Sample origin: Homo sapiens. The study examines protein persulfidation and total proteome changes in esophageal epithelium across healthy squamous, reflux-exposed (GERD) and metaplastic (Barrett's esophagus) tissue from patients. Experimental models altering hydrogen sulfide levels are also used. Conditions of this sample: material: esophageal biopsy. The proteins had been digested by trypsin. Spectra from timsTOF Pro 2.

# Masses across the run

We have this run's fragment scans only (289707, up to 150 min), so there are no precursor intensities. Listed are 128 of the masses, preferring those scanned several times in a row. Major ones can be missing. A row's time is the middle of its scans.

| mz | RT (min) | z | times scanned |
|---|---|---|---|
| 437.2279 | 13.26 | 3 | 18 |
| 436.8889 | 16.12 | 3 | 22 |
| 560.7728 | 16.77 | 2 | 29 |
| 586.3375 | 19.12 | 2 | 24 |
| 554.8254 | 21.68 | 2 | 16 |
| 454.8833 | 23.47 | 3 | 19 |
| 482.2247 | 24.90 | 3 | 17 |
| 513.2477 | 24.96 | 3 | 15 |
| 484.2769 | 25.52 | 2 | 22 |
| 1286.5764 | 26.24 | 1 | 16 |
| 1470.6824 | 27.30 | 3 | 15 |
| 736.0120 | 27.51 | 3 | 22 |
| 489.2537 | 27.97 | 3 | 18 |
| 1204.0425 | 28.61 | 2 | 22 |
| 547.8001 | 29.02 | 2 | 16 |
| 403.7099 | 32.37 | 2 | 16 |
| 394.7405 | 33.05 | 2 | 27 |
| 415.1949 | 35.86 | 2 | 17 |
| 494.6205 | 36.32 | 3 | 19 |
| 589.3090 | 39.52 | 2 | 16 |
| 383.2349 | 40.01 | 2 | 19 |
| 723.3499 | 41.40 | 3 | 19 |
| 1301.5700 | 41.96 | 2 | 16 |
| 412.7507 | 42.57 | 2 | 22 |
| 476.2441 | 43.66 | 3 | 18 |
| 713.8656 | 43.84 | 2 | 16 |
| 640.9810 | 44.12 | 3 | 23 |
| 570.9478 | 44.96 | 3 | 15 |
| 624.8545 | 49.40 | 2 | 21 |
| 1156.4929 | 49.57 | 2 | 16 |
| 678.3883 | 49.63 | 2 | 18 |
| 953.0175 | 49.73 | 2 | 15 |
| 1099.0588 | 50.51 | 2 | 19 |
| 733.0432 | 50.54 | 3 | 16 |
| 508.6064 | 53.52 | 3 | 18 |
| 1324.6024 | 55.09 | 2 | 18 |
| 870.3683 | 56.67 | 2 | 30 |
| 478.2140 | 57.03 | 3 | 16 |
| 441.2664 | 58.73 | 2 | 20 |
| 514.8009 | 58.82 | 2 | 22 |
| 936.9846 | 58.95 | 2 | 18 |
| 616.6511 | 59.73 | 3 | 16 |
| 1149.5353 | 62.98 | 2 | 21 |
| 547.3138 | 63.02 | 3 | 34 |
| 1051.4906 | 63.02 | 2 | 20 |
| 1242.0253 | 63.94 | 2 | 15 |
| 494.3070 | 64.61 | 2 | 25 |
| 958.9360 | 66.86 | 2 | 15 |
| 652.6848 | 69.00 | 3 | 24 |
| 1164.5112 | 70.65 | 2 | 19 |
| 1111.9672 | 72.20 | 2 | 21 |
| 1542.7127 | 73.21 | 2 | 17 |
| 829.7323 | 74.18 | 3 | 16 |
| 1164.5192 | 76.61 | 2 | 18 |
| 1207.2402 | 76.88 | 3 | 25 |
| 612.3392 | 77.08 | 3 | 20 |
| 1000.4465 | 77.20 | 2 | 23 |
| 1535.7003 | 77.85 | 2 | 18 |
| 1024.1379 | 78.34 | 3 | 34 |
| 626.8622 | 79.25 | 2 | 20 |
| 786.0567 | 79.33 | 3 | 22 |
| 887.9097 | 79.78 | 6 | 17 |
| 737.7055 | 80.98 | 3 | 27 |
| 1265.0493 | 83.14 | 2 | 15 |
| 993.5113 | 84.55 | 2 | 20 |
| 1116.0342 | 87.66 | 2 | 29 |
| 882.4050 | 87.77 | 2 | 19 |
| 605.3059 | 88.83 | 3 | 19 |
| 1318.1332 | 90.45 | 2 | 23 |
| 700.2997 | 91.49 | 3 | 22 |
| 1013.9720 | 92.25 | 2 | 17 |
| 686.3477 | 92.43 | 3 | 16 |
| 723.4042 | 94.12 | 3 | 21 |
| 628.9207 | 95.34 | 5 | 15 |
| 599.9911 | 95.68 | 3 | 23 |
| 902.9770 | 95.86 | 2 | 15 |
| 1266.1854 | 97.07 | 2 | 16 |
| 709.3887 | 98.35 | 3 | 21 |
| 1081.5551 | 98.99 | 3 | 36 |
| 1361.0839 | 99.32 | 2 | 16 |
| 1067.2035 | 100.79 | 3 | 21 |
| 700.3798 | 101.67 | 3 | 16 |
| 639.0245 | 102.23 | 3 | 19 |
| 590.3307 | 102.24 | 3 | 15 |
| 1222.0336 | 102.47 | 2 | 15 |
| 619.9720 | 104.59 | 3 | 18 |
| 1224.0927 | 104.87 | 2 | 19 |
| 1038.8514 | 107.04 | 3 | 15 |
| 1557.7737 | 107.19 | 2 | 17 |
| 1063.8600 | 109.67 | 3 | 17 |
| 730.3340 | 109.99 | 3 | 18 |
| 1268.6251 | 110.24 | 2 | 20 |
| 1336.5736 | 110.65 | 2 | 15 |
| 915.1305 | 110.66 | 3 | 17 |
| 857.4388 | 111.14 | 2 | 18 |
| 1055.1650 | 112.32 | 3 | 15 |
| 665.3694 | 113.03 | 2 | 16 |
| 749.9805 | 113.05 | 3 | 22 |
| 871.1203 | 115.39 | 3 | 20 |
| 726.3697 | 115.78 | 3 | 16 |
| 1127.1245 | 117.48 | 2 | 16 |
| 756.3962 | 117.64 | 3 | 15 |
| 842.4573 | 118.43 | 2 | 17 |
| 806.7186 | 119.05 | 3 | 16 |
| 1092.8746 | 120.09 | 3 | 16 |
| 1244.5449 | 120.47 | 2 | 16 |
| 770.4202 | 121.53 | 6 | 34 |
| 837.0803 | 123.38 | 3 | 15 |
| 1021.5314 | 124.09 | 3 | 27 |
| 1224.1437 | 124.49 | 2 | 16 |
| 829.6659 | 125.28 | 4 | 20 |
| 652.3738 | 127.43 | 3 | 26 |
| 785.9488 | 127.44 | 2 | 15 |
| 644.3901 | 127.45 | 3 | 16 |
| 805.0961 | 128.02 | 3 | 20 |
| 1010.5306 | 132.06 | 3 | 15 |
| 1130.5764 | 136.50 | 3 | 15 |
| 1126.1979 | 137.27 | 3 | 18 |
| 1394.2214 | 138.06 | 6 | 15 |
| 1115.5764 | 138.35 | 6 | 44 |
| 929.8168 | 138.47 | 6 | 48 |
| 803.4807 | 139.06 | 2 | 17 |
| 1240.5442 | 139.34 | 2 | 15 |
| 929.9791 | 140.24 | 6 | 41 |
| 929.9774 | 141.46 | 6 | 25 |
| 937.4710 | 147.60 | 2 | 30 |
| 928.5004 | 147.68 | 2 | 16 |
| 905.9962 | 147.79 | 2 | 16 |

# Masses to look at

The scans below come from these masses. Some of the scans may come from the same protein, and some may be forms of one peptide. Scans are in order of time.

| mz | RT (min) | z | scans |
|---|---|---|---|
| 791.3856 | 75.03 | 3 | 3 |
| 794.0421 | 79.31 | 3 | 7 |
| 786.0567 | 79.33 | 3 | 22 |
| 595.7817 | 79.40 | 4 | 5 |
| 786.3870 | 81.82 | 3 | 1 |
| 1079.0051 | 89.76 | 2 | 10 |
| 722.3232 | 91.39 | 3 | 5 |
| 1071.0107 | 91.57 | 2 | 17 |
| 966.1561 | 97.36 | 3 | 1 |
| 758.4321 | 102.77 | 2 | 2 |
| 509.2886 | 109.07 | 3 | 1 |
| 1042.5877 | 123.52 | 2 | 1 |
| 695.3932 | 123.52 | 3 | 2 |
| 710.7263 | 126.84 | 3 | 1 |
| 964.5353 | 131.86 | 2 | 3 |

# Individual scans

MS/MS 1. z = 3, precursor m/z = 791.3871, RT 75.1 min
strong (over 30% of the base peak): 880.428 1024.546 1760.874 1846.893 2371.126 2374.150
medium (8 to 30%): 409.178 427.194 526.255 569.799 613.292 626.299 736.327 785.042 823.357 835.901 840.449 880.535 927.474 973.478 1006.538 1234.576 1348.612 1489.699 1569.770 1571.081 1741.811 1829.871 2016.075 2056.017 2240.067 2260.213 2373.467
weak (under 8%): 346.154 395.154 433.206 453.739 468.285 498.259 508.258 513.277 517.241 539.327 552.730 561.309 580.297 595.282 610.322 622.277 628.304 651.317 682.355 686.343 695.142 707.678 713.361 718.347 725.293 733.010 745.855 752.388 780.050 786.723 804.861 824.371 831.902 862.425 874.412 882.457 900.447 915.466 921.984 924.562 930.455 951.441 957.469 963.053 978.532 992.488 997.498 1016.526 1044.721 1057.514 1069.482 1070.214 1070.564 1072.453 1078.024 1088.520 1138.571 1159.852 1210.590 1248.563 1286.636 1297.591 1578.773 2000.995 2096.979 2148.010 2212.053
Sequences that fit:
1. GGPGSAVSPYP[+15.9949]TFNPSSDVAALHK (35%)
Source protein: Annexin A1 (ANXA1, P04083), if the peptide is right
What each peak is:
b6-H2O+: 409.178
b6+: 427.194
y4+: 468.285
b7-H2O+: 508.258
b7+: 526.255
y5+: 539.327
y11++: 569.799
b8-H2O+: 595.282
b8+: 613.292
int. PYP[+15.9949]TFN: 736.327
y15++: 831.902
y8+: 840.449
y16++: 880.428
y9+: 927.474
y18++: 973.478
y10-H2O+: 1006.538
y10+: 1024.546
b12-H2O+: 1069.482
y11+: 1138.571
b13+: 1234.576
b14+: 1348.612
y16-H2O+: 1741.811
y17-NH3+: 1829.871
y17+: 1846.893
y22-H2O+: 2240.067

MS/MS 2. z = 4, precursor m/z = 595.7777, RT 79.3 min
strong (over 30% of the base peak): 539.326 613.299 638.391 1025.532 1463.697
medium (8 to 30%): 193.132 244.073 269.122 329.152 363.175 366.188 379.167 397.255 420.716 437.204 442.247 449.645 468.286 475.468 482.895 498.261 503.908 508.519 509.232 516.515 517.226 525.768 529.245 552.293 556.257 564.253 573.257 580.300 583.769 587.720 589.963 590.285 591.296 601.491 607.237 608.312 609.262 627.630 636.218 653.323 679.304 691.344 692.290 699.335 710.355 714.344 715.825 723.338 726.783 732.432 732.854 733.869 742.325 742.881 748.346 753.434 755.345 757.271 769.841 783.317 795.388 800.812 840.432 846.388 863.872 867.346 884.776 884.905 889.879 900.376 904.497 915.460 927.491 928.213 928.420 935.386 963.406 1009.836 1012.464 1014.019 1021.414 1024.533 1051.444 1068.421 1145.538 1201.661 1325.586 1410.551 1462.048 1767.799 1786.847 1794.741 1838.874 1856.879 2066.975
Sequences that fit: not identified

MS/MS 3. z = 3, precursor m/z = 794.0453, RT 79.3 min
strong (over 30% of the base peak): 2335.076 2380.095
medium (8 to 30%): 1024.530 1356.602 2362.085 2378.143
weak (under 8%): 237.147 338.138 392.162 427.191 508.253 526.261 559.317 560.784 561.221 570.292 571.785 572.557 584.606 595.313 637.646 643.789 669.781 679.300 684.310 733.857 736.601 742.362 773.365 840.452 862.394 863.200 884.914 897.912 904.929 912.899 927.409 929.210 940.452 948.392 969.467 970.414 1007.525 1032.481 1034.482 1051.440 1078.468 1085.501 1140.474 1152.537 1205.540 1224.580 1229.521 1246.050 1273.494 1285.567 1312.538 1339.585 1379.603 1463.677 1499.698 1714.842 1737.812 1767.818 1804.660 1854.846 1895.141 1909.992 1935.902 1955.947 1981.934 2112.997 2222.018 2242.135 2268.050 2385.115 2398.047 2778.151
Sequences that fit: not identified

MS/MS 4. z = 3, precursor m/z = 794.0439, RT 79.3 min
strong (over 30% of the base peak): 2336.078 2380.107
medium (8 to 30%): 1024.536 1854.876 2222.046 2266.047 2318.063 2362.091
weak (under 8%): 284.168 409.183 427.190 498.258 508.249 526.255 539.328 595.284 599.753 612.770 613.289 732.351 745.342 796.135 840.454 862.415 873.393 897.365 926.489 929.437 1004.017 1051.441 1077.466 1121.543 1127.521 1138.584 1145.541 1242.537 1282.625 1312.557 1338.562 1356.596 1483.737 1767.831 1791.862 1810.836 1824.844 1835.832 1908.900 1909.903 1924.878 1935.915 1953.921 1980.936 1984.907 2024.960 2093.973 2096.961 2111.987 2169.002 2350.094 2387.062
Sequences that fit: no reliable match

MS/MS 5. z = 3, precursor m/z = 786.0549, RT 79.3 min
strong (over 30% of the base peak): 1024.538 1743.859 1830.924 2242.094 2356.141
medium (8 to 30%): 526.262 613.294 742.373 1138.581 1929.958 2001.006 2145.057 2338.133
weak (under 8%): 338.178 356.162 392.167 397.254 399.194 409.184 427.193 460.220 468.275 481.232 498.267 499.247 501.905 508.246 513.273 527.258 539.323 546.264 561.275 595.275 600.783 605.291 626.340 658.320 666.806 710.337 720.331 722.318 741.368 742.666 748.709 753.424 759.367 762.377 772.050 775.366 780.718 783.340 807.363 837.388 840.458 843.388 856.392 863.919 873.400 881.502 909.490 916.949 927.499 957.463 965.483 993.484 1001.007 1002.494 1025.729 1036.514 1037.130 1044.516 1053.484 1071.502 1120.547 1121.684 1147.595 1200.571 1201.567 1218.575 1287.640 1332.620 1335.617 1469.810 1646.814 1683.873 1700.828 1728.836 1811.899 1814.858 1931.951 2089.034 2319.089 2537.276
Sequences that fit:
1. GGPGSAVSPYPTFNPSSDVAALHK (99%)
Source protein: Annexin A1 (ANXA1, P04083)
What each peak is:
b5+: 356.162
y3+: 397.254
a6+: 399.194
b6-H2O+: 409.184
b6+: 427.193
int. PTFN: 460.220
a7+: 498.267
int. PGSAVS: 499.247
b7-H2O+: 508.246
b7+: 526.262
y5+: 539.323
y11-NH3++: 561.275
b8-H2O+: 595.275
b8+: 613.294
b9+: 710.337
int. PYPTFN: 720.331
y14++: 742.373
y7+: 753.424
y8+: 840.458
y16-NH3++: 863.919
b10+: 873.400
y9-H2O+: 909.490
y9+: 927.499
y18++: 965.483
y19++: 1001.007
y10+: 1024.538
y20++: 1044.516
b12-H2O+: 1053.484
b12+: 1071.502
y11+: 1138.581
b13-H2O+: 1200.571
b13-H2O+ 13C: 1201.567
b13+: 1218.575
b14+: 1332.620
y15+: 1646.814
y16+: 1743.859
y17+: 1830.924
y18+: 1929.958
y19+: 2001.006
y21+: 2145.057
y22+: 2242.094
precursor+: 2356.141

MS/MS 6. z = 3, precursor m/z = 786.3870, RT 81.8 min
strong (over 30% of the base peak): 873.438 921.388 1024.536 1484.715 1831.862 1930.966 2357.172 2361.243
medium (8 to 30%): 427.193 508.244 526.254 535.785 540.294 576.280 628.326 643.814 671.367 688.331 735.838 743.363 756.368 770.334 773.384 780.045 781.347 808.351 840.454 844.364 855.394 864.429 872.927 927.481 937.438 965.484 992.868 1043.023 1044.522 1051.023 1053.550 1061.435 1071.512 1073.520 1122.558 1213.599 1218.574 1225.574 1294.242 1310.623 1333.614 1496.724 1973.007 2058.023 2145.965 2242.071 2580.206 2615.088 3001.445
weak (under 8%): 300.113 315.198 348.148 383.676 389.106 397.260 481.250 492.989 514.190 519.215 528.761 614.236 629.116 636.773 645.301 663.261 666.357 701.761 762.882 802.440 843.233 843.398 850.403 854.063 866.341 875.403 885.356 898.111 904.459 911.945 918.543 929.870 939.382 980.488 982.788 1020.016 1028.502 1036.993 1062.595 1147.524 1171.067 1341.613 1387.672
Against scan 5, the neutral mass is about 1.00 Da heavier. The peaks in common include scan 5's b6+, b7+, b12+, b13+, y3+, y8+, y9+ and y10+. Shifted by that mass: scan 5's b14+ to 1333.614, y18+ to 1930.966.
Sequences that fit:
1. GGPGSAVSPYPTFN[+0.9840]PSSDVAALHK (98%)
Source protein: Annexin A1 (ANXA1, P04083)
What each peak is:
y3+: 397.260
b6+: 427.193
b7-H2O+: 508.244
b7+: 526.254
y12++: 643.814
y8+: 840.454
b10-H2O+: 855.394
y16-NH3++: 864.429
y16++: 872.927
y9+: 927.481
y10+: 1024.536
b12+: 1071.512
y21++: 1073.520
y11-NH3+: 1122.558
b13+: 1218.574
b14+: 1333.614
y13+: 1387.672
y14+: 1484.715
y17+: 1831.862
y18+: 1930.966

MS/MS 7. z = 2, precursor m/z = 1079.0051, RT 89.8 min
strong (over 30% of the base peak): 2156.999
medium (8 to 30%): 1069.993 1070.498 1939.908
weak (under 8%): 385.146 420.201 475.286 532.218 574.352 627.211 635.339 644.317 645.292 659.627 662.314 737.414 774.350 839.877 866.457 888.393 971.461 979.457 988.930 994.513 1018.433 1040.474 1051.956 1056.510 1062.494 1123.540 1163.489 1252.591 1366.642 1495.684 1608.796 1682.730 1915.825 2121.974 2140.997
Sequences that fit:
1. QAW[+15.9949]FIENEEQEYVQTVK (70%)
Source protein: Annexin A1 (ANXA1, P04083), if the peptide is right
What each peak is:
b3-NH3+: 385.146
y4+: 475.286
b4-NH3+: 532.218
y5+: 574.352
b5-H2O+: 644.317
b5-NH3+: 645.292
y6+: 737.414
b6-NH3+: 774.350
y7+: 866.457
b7-NH3+: 888.393
y15++: 979.457
y8+: 994.513
precursor-H2O++: 1069.993
precursor-NH3++: 1070.498
b9+: 1163.489
y10+: 1252.591
y11+: 1366.642
y12+: 1495.684
b13+: 1682.730
y15-H2O+: 1939.908
precursor+: 2156.999

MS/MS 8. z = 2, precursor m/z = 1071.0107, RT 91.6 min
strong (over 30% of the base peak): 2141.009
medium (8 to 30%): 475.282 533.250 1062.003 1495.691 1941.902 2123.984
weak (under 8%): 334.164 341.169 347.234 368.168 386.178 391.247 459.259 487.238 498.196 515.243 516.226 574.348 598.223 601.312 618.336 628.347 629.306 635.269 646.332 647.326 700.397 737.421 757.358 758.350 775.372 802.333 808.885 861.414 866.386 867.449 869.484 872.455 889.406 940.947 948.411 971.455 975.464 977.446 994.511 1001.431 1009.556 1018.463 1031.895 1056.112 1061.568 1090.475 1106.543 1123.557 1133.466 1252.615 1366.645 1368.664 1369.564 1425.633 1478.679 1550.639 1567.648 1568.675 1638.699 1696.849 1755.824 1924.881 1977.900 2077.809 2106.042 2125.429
Sequences that fit:
1. QAWFIENEEQEYVQTVK (99%)
Source protein: Annexin A1 (ANXA1, P04083)
What each peak is:
y3+: 347.234
b3-H2O+: 368.168
b3+: 386.178
y4+: 475.282
b4-H2O+: 515.243
b4-NH3+: 516.226
b4+: 533.250
y5+: 574.348
a5+: 618.336
b5-NH3+: 629.306
b5+: 646.332
y6+: 737.421
b6-H2O+: 757.358
b6-NH3+: 758.350
b6+: 775.372
a7+: 861.414
b7+: 889.406
y15++: 971.455
y8+: 994.511
b8-NH3+: 1001.431
b8+: 1018.463
precursor-H2O++: 1062.003
y9-NH3+: 1106.543
y9+: 1123.557
y10+: 1252.615
y11+: 1366.645
y12-NH3+: 1478.679
y12+: 1495.691
b12-NH3+: 1550.639
b12+: 1567.648
y14+: 1755.824
y15-NH3+: 1924.881
y15+: 1941.902
b16-NH3+: 1977.900
precursor+: 2141.009

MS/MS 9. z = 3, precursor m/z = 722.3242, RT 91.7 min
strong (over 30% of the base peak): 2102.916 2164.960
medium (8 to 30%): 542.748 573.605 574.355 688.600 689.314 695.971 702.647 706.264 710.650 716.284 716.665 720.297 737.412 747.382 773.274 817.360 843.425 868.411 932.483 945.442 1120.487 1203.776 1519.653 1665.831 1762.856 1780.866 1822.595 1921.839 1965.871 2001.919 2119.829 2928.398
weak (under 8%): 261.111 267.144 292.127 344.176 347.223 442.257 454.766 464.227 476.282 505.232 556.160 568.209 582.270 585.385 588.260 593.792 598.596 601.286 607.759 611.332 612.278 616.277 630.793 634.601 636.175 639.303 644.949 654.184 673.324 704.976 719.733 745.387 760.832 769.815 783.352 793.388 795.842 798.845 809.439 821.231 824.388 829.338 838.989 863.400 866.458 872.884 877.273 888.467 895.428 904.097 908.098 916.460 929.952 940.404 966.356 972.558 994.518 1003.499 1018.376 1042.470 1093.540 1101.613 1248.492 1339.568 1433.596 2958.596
Sequences that fit:
1. QAWFIENEEQEYVQTVK plus an aluminium ion in place of three protons (+23.958 Da), site not determined (40%)
Source protein: Annexin A1 (ANXA1, P04083), if the peptide is right
What each peak is:
y3+: 347.223
y5+: 574.355
precursor-NH3+++: 716.665
y6+: 737.412
y7+: 866.458
y8+: 994.518
y12+: 1519.653
y15+: 1965.871
precursor+: 2164.960

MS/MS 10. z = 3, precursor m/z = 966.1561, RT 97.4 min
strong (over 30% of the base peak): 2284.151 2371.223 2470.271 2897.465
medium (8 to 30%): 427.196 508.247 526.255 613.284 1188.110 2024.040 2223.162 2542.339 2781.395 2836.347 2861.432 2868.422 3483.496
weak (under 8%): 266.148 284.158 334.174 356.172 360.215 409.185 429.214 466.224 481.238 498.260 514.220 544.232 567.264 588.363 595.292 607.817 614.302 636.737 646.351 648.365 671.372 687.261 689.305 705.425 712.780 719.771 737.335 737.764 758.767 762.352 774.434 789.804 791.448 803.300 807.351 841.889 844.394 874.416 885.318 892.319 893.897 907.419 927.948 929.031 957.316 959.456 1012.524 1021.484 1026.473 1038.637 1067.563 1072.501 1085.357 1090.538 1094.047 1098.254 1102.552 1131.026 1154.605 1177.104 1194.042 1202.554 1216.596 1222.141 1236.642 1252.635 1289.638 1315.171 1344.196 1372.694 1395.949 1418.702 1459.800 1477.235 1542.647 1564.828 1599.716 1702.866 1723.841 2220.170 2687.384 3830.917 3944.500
Sequences that fit:
1. GGPGSAVSPYPTFNPSSD[-18.0106]VAALHKAIM[+15.9949]VK (10%)
2. GGPGSAVSPYPTFNPSS[-18.0106]DVAALHKAIM[+15.9949]VK (10%)
3. GGPGSAVSPYPTFNPS[-18.0106]SDVAALHKAIM[+15.9949]VK (10%)
The site of the modification is ambiguous.
Source protein: Annexin A1 (ANXA1, P04083), if the peptide is right
What each peak is, taking the likeliest candidate:
int. VSP-H2O: 266.148
int. VSP: 284.158
b6-H2O+: 409.185
b6+: 427.196
a7+: 498.260
b7-H2O+: 508.247
b7+: 526.255
b8-H2O+: 595.292
b8+: 613.284
y6+: 705.425
y19++: 1012.524
y20++: 1094.047
y22-H2O++: 1177.104
b26++: 1252.635
y15+: 1564.828
y19+: 2024.040
y21-CH4SO+: 2220.170
y21+: 2284.151
y22+: 2371.223
y23+: 2470.271

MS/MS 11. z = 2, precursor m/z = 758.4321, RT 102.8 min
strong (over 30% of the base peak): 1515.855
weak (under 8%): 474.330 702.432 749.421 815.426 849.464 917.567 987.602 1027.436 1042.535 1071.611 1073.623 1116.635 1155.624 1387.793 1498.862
Sequences that fit:
1. KGVDEATIIDILTK (90%)
Source protein: Annexin A1 (ANXA1, P04083)
What each peak is:
y4+: 474.330
y6+: 702.432
precursor-H2O++: 749.421
y9+: 987.602
b10+: 1042.535
y10+: 1116.635
b11+: 1155.624
y13+: 1387.793
precursor+: 1515.855

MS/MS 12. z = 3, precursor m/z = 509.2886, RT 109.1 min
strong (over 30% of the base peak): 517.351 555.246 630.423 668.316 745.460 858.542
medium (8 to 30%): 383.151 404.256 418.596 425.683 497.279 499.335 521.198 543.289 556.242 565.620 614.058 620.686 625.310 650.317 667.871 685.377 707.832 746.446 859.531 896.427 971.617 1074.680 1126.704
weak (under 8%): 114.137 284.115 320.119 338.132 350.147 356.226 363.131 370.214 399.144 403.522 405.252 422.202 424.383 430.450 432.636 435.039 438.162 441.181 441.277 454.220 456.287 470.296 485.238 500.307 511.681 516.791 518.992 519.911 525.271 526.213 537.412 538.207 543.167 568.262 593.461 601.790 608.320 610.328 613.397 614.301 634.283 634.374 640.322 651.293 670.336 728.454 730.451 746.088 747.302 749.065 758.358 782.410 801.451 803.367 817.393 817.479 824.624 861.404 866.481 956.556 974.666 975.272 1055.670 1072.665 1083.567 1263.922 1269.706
Sequences that fit:
1. GVD[-18.0106]EATIIDILTKR (55%)
2. GVDE[-18.0106]ATIIDILTKR (35%)
The site of the modification is ambiguous.
Source protein: Annexin A1 (ANXA1, P04083)
What each peak is, taking the likeliest candidate:
b4+: 383.151
y3+: 404.256
y4-H2O+: 499.335
y4-NH3+: 500.307
y4+: 517.351
b6+: 555.246
y5-NH3+: 613.397
y5+: 630.423
a7+: 640.322
b7-H2O+: 650.317
b13-NH3++: 667.871
b7+: 668.316
y12++: 685.377
y6+: 745.460
y7+: 858.542
b9+: 896.427
y8+: 971.617
y9+: 1072.665
y10-NH3+: 1126.704

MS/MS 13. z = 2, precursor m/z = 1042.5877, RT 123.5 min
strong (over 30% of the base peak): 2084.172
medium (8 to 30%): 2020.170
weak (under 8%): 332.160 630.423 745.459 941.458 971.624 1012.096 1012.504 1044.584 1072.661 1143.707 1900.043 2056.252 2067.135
Sequences that fit:
1. AIM[+15.9949]VKGVD[-18.0106]EATIIDILTKR (25%)
2. AIM[+15.9949]VKGVDE[-18.0106]ATIIDILTKR (15%)
The site of the modification is ambiguous.
Source protein: Annexin A1 (ANXA1, P04083), if the peptide is right
What each peak is, taking the likeliest candidate:
b3+: 332.160
y5+: 630.423
y6+: 745.459
b9+: 941.458
y8+: 971.624
b10+: 1012.504
y9+: 1072.661
y10+: 1143.707
y17+: 1900.043
precursor+: 2084.172

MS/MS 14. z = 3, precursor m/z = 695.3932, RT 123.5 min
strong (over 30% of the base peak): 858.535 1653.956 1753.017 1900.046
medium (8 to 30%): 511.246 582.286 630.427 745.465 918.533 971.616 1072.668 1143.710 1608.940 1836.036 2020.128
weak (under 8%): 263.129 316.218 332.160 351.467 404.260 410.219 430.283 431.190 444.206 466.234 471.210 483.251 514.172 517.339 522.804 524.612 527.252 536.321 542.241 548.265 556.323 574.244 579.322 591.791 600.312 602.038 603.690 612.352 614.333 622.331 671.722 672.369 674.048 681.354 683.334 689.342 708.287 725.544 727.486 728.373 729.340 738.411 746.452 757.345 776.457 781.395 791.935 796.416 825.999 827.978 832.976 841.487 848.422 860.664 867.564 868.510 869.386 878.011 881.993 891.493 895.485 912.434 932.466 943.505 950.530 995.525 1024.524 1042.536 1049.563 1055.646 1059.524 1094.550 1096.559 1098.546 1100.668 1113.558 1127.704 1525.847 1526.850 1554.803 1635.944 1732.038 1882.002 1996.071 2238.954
Sequences that fit:
1. AIM[+15.9949]VKGVD[-18.0106]EATIIDILTKR (55%)
2. AIM[+15.9949]VKGVDE[-18.0106]ATIIDILTKR (35%)
The site of the modification is ambiguous.
Source protein: Annexin A1 (ANXA1, P04083)
What each peak is, taking the likeliest candidate:
b3+: 332.160
y3+: 404.260
y4+: 517.339
y5+: 630.427
y6+: 745.465
y7+: 858.535
y16-NH3++: 868.510
b17++: 891.493
y17-CH4SO++: 918.533
y17++: 950.530
y8+: 971.616
b11-CH4SO+: 1049.563
y9-NH3+: 1055.646
y9+: 1072.668
b11+: 1113.558
y10+: 1143.710
y14+: 1525.847
y14+ 13C: 1526.850
y15-H2O+: 1635.944
y15+: 1653.956
y16+: 1753.017
y17+: 1900.046

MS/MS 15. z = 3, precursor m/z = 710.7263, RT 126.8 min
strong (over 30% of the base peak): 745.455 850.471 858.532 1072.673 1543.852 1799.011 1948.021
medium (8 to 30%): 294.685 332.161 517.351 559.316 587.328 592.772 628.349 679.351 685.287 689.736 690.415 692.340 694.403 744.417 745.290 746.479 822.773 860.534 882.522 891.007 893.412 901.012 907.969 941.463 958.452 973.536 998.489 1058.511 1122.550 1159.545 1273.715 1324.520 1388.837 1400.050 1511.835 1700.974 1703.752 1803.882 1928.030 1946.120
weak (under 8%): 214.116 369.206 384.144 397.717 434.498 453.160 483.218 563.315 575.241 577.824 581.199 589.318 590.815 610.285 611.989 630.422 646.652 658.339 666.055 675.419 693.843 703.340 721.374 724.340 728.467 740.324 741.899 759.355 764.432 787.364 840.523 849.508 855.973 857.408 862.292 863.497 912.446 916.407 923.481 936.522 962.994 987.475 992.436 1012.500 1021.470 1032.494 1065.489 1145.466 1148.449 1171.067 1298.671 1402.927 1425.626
Sequences that fit:
1. AIM[+15.9949]VK[+27.9949]GVDEATIIDILTKR (90%)
Source protein: Annexin A1 (ANXA1, P04083)
What each peak is:
int. K[+27.9949]G: 214.116
b3+: 332.161
y4+: 517.351
b5+: 587.328
y5+: 630.422
y12++: 694.403
y6+: 745.455
y7-H2O+: 840.523
y15++: 850.471
y7+: 858.532
y16-H2O++: 891.007
b9-CH4SO+: 923.481
y17++: 973.536
b9+: 987.475
b10+: 1058.511
y9+: 1072.673
b11+: 1159.545
y14+: 1543.852
y16+: 1799.011
y17-H2O+: 1928.030

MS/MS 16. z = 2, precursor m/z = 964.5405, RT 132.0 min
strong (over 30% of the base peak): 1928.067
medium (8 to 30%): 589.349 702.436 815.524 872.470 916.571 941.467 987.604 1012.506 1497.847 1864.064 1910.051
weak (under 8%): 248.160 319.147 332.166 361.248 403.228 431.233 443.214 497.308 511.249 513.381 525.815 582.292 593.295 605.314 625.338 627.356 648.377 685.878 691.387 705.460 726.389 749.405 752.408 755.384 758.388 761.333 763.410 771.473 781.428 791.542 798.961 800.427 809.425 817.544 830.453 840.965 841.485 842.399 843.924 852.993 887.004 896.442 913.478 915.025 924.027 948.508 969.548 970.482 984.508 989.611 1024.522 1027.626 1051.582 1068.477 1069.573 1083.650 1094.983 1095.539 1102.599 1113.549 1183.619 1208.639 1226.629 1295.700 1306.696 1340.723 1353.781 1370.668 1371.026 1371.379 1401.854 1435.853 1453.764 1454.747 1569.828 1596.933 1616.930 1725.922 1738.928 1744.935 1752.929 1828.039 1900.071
Compared with scan 11, the neutral mass is about 412.22 Da heavier. Recurring here: scan 11's y6+ and y9+. Shifted by that mass: that scan's b10+ to 1454.747 (b14+ here).
Sequences that fit:
1. AIM[+15.9949]VKGVDE[-18.0106]ATIIDILTK (65%)
2. AIM[+15.9949]VKGVD[-18.0106]EATIIDILTK (20%)
The site of the modification is ambiguous.
Source protein: Annexin A1 (ANXA1, P04083)
What each peak is, taking the likeliest candidate:
y2+: 248.160
b3+: 332.166
y3+: 361.248
b4+: 431.233
y5+: 589.349
b12-NH3++: 605.314
y6+: 702.436
y15++: 798.961
y7+: 815.524
b8+: 830.453
b16++: 840.965
y16++: 872.470
a9+: 913.478
y8+: 916.571
b9+: 941.467
b10-CH4SO+: 948.508
a10+: 984.508
y9+: 987.604
b10+: 1012.506
b11-H2O+: 1095.539
b11+: 1113.549
b12-H2O+: 1208.639
b12+: 1226.629
y12-NH3+: 1295.700
b14+: 1454.747
y14+: 1497.847
y15+: 1596.933
b16-CH4SO+: 1616.930
y16-H2O+: 1725.922
precursor+: 1928.067

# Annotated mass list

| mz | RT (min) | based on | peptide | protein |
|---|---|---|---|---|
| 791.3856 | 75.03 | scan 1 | GGPGSAVSPYP[+15.9949]TFNPSSDVAALHK (only a guess) | ANXA1, if the peptide is right |
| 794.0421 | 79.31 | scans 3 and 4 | unassigned | - |
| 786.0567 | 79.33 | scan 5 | GGPGSAVSPYPTFNPSSDVAALHK | ANXA1 |
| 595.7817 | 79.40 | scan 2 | unassigned | - |
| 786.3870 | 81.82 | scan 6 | GGPGSAVSPYPTFN[+0.9840]PSSDVAALHK | ANXA1 |
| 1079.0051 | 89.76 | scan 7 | QAW[+15.9949]FIENEEQEYVQTVK (uncertain) | ANXA1, if the peptide is right |
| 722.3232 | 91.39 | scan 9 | QAWFIENEEQEYVQTVK plus an aluminium ion in place of three protons (+23.958 Da), site not determined (only a guess) | ANXA1, if the peptide is right |
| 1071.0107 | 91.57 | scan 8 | QAWFIENEEQEYVQTVK | ANXA1 |
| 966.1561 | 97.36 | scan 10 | GGPGSAVSPYPTFNPSSD[-18.0106]VAALHKAIM[+15.9949]VK (only a guess) | ANXA1, if the peptide is right |
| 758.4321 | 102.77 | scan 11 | KGVDEATIIDILTK | ANXA1 |
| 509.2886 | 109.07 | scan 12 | GVD[-18.0106]EATIIDILTKR (site uncertain) | ANXA1 |
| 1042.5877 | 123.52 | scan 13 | AIM[+15.9949]VKGVD[-18.0106]EATIIDILTKR (only a guess) | ANXA1, if the peptide is right |
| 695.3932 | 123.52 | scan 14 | AIM[+15.9949]VKGVD[-18.0106]EATIIDILTKR (site uncertain) | ANXA1 |
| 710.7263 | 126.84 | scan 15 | AIM[+15.9949]VK[+27.9949]GVDEATIIDILTKR | ANXA1 |
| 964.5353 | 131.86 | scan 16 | AIM[+15.9949]VKGVDE[-18.0106]ATIIDILTK (site uncertain) | ANXA1 |

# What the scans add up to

- Scans 5, 6, 8, 11, 12, 14, 15 and 16: 6 peptides of Annexin A1 (ANXA1, P04083). These scans cover residues 10-26 and 30-72 of its 346 residues. Scans 1, 7, 9, 10 and 13 may belong here too.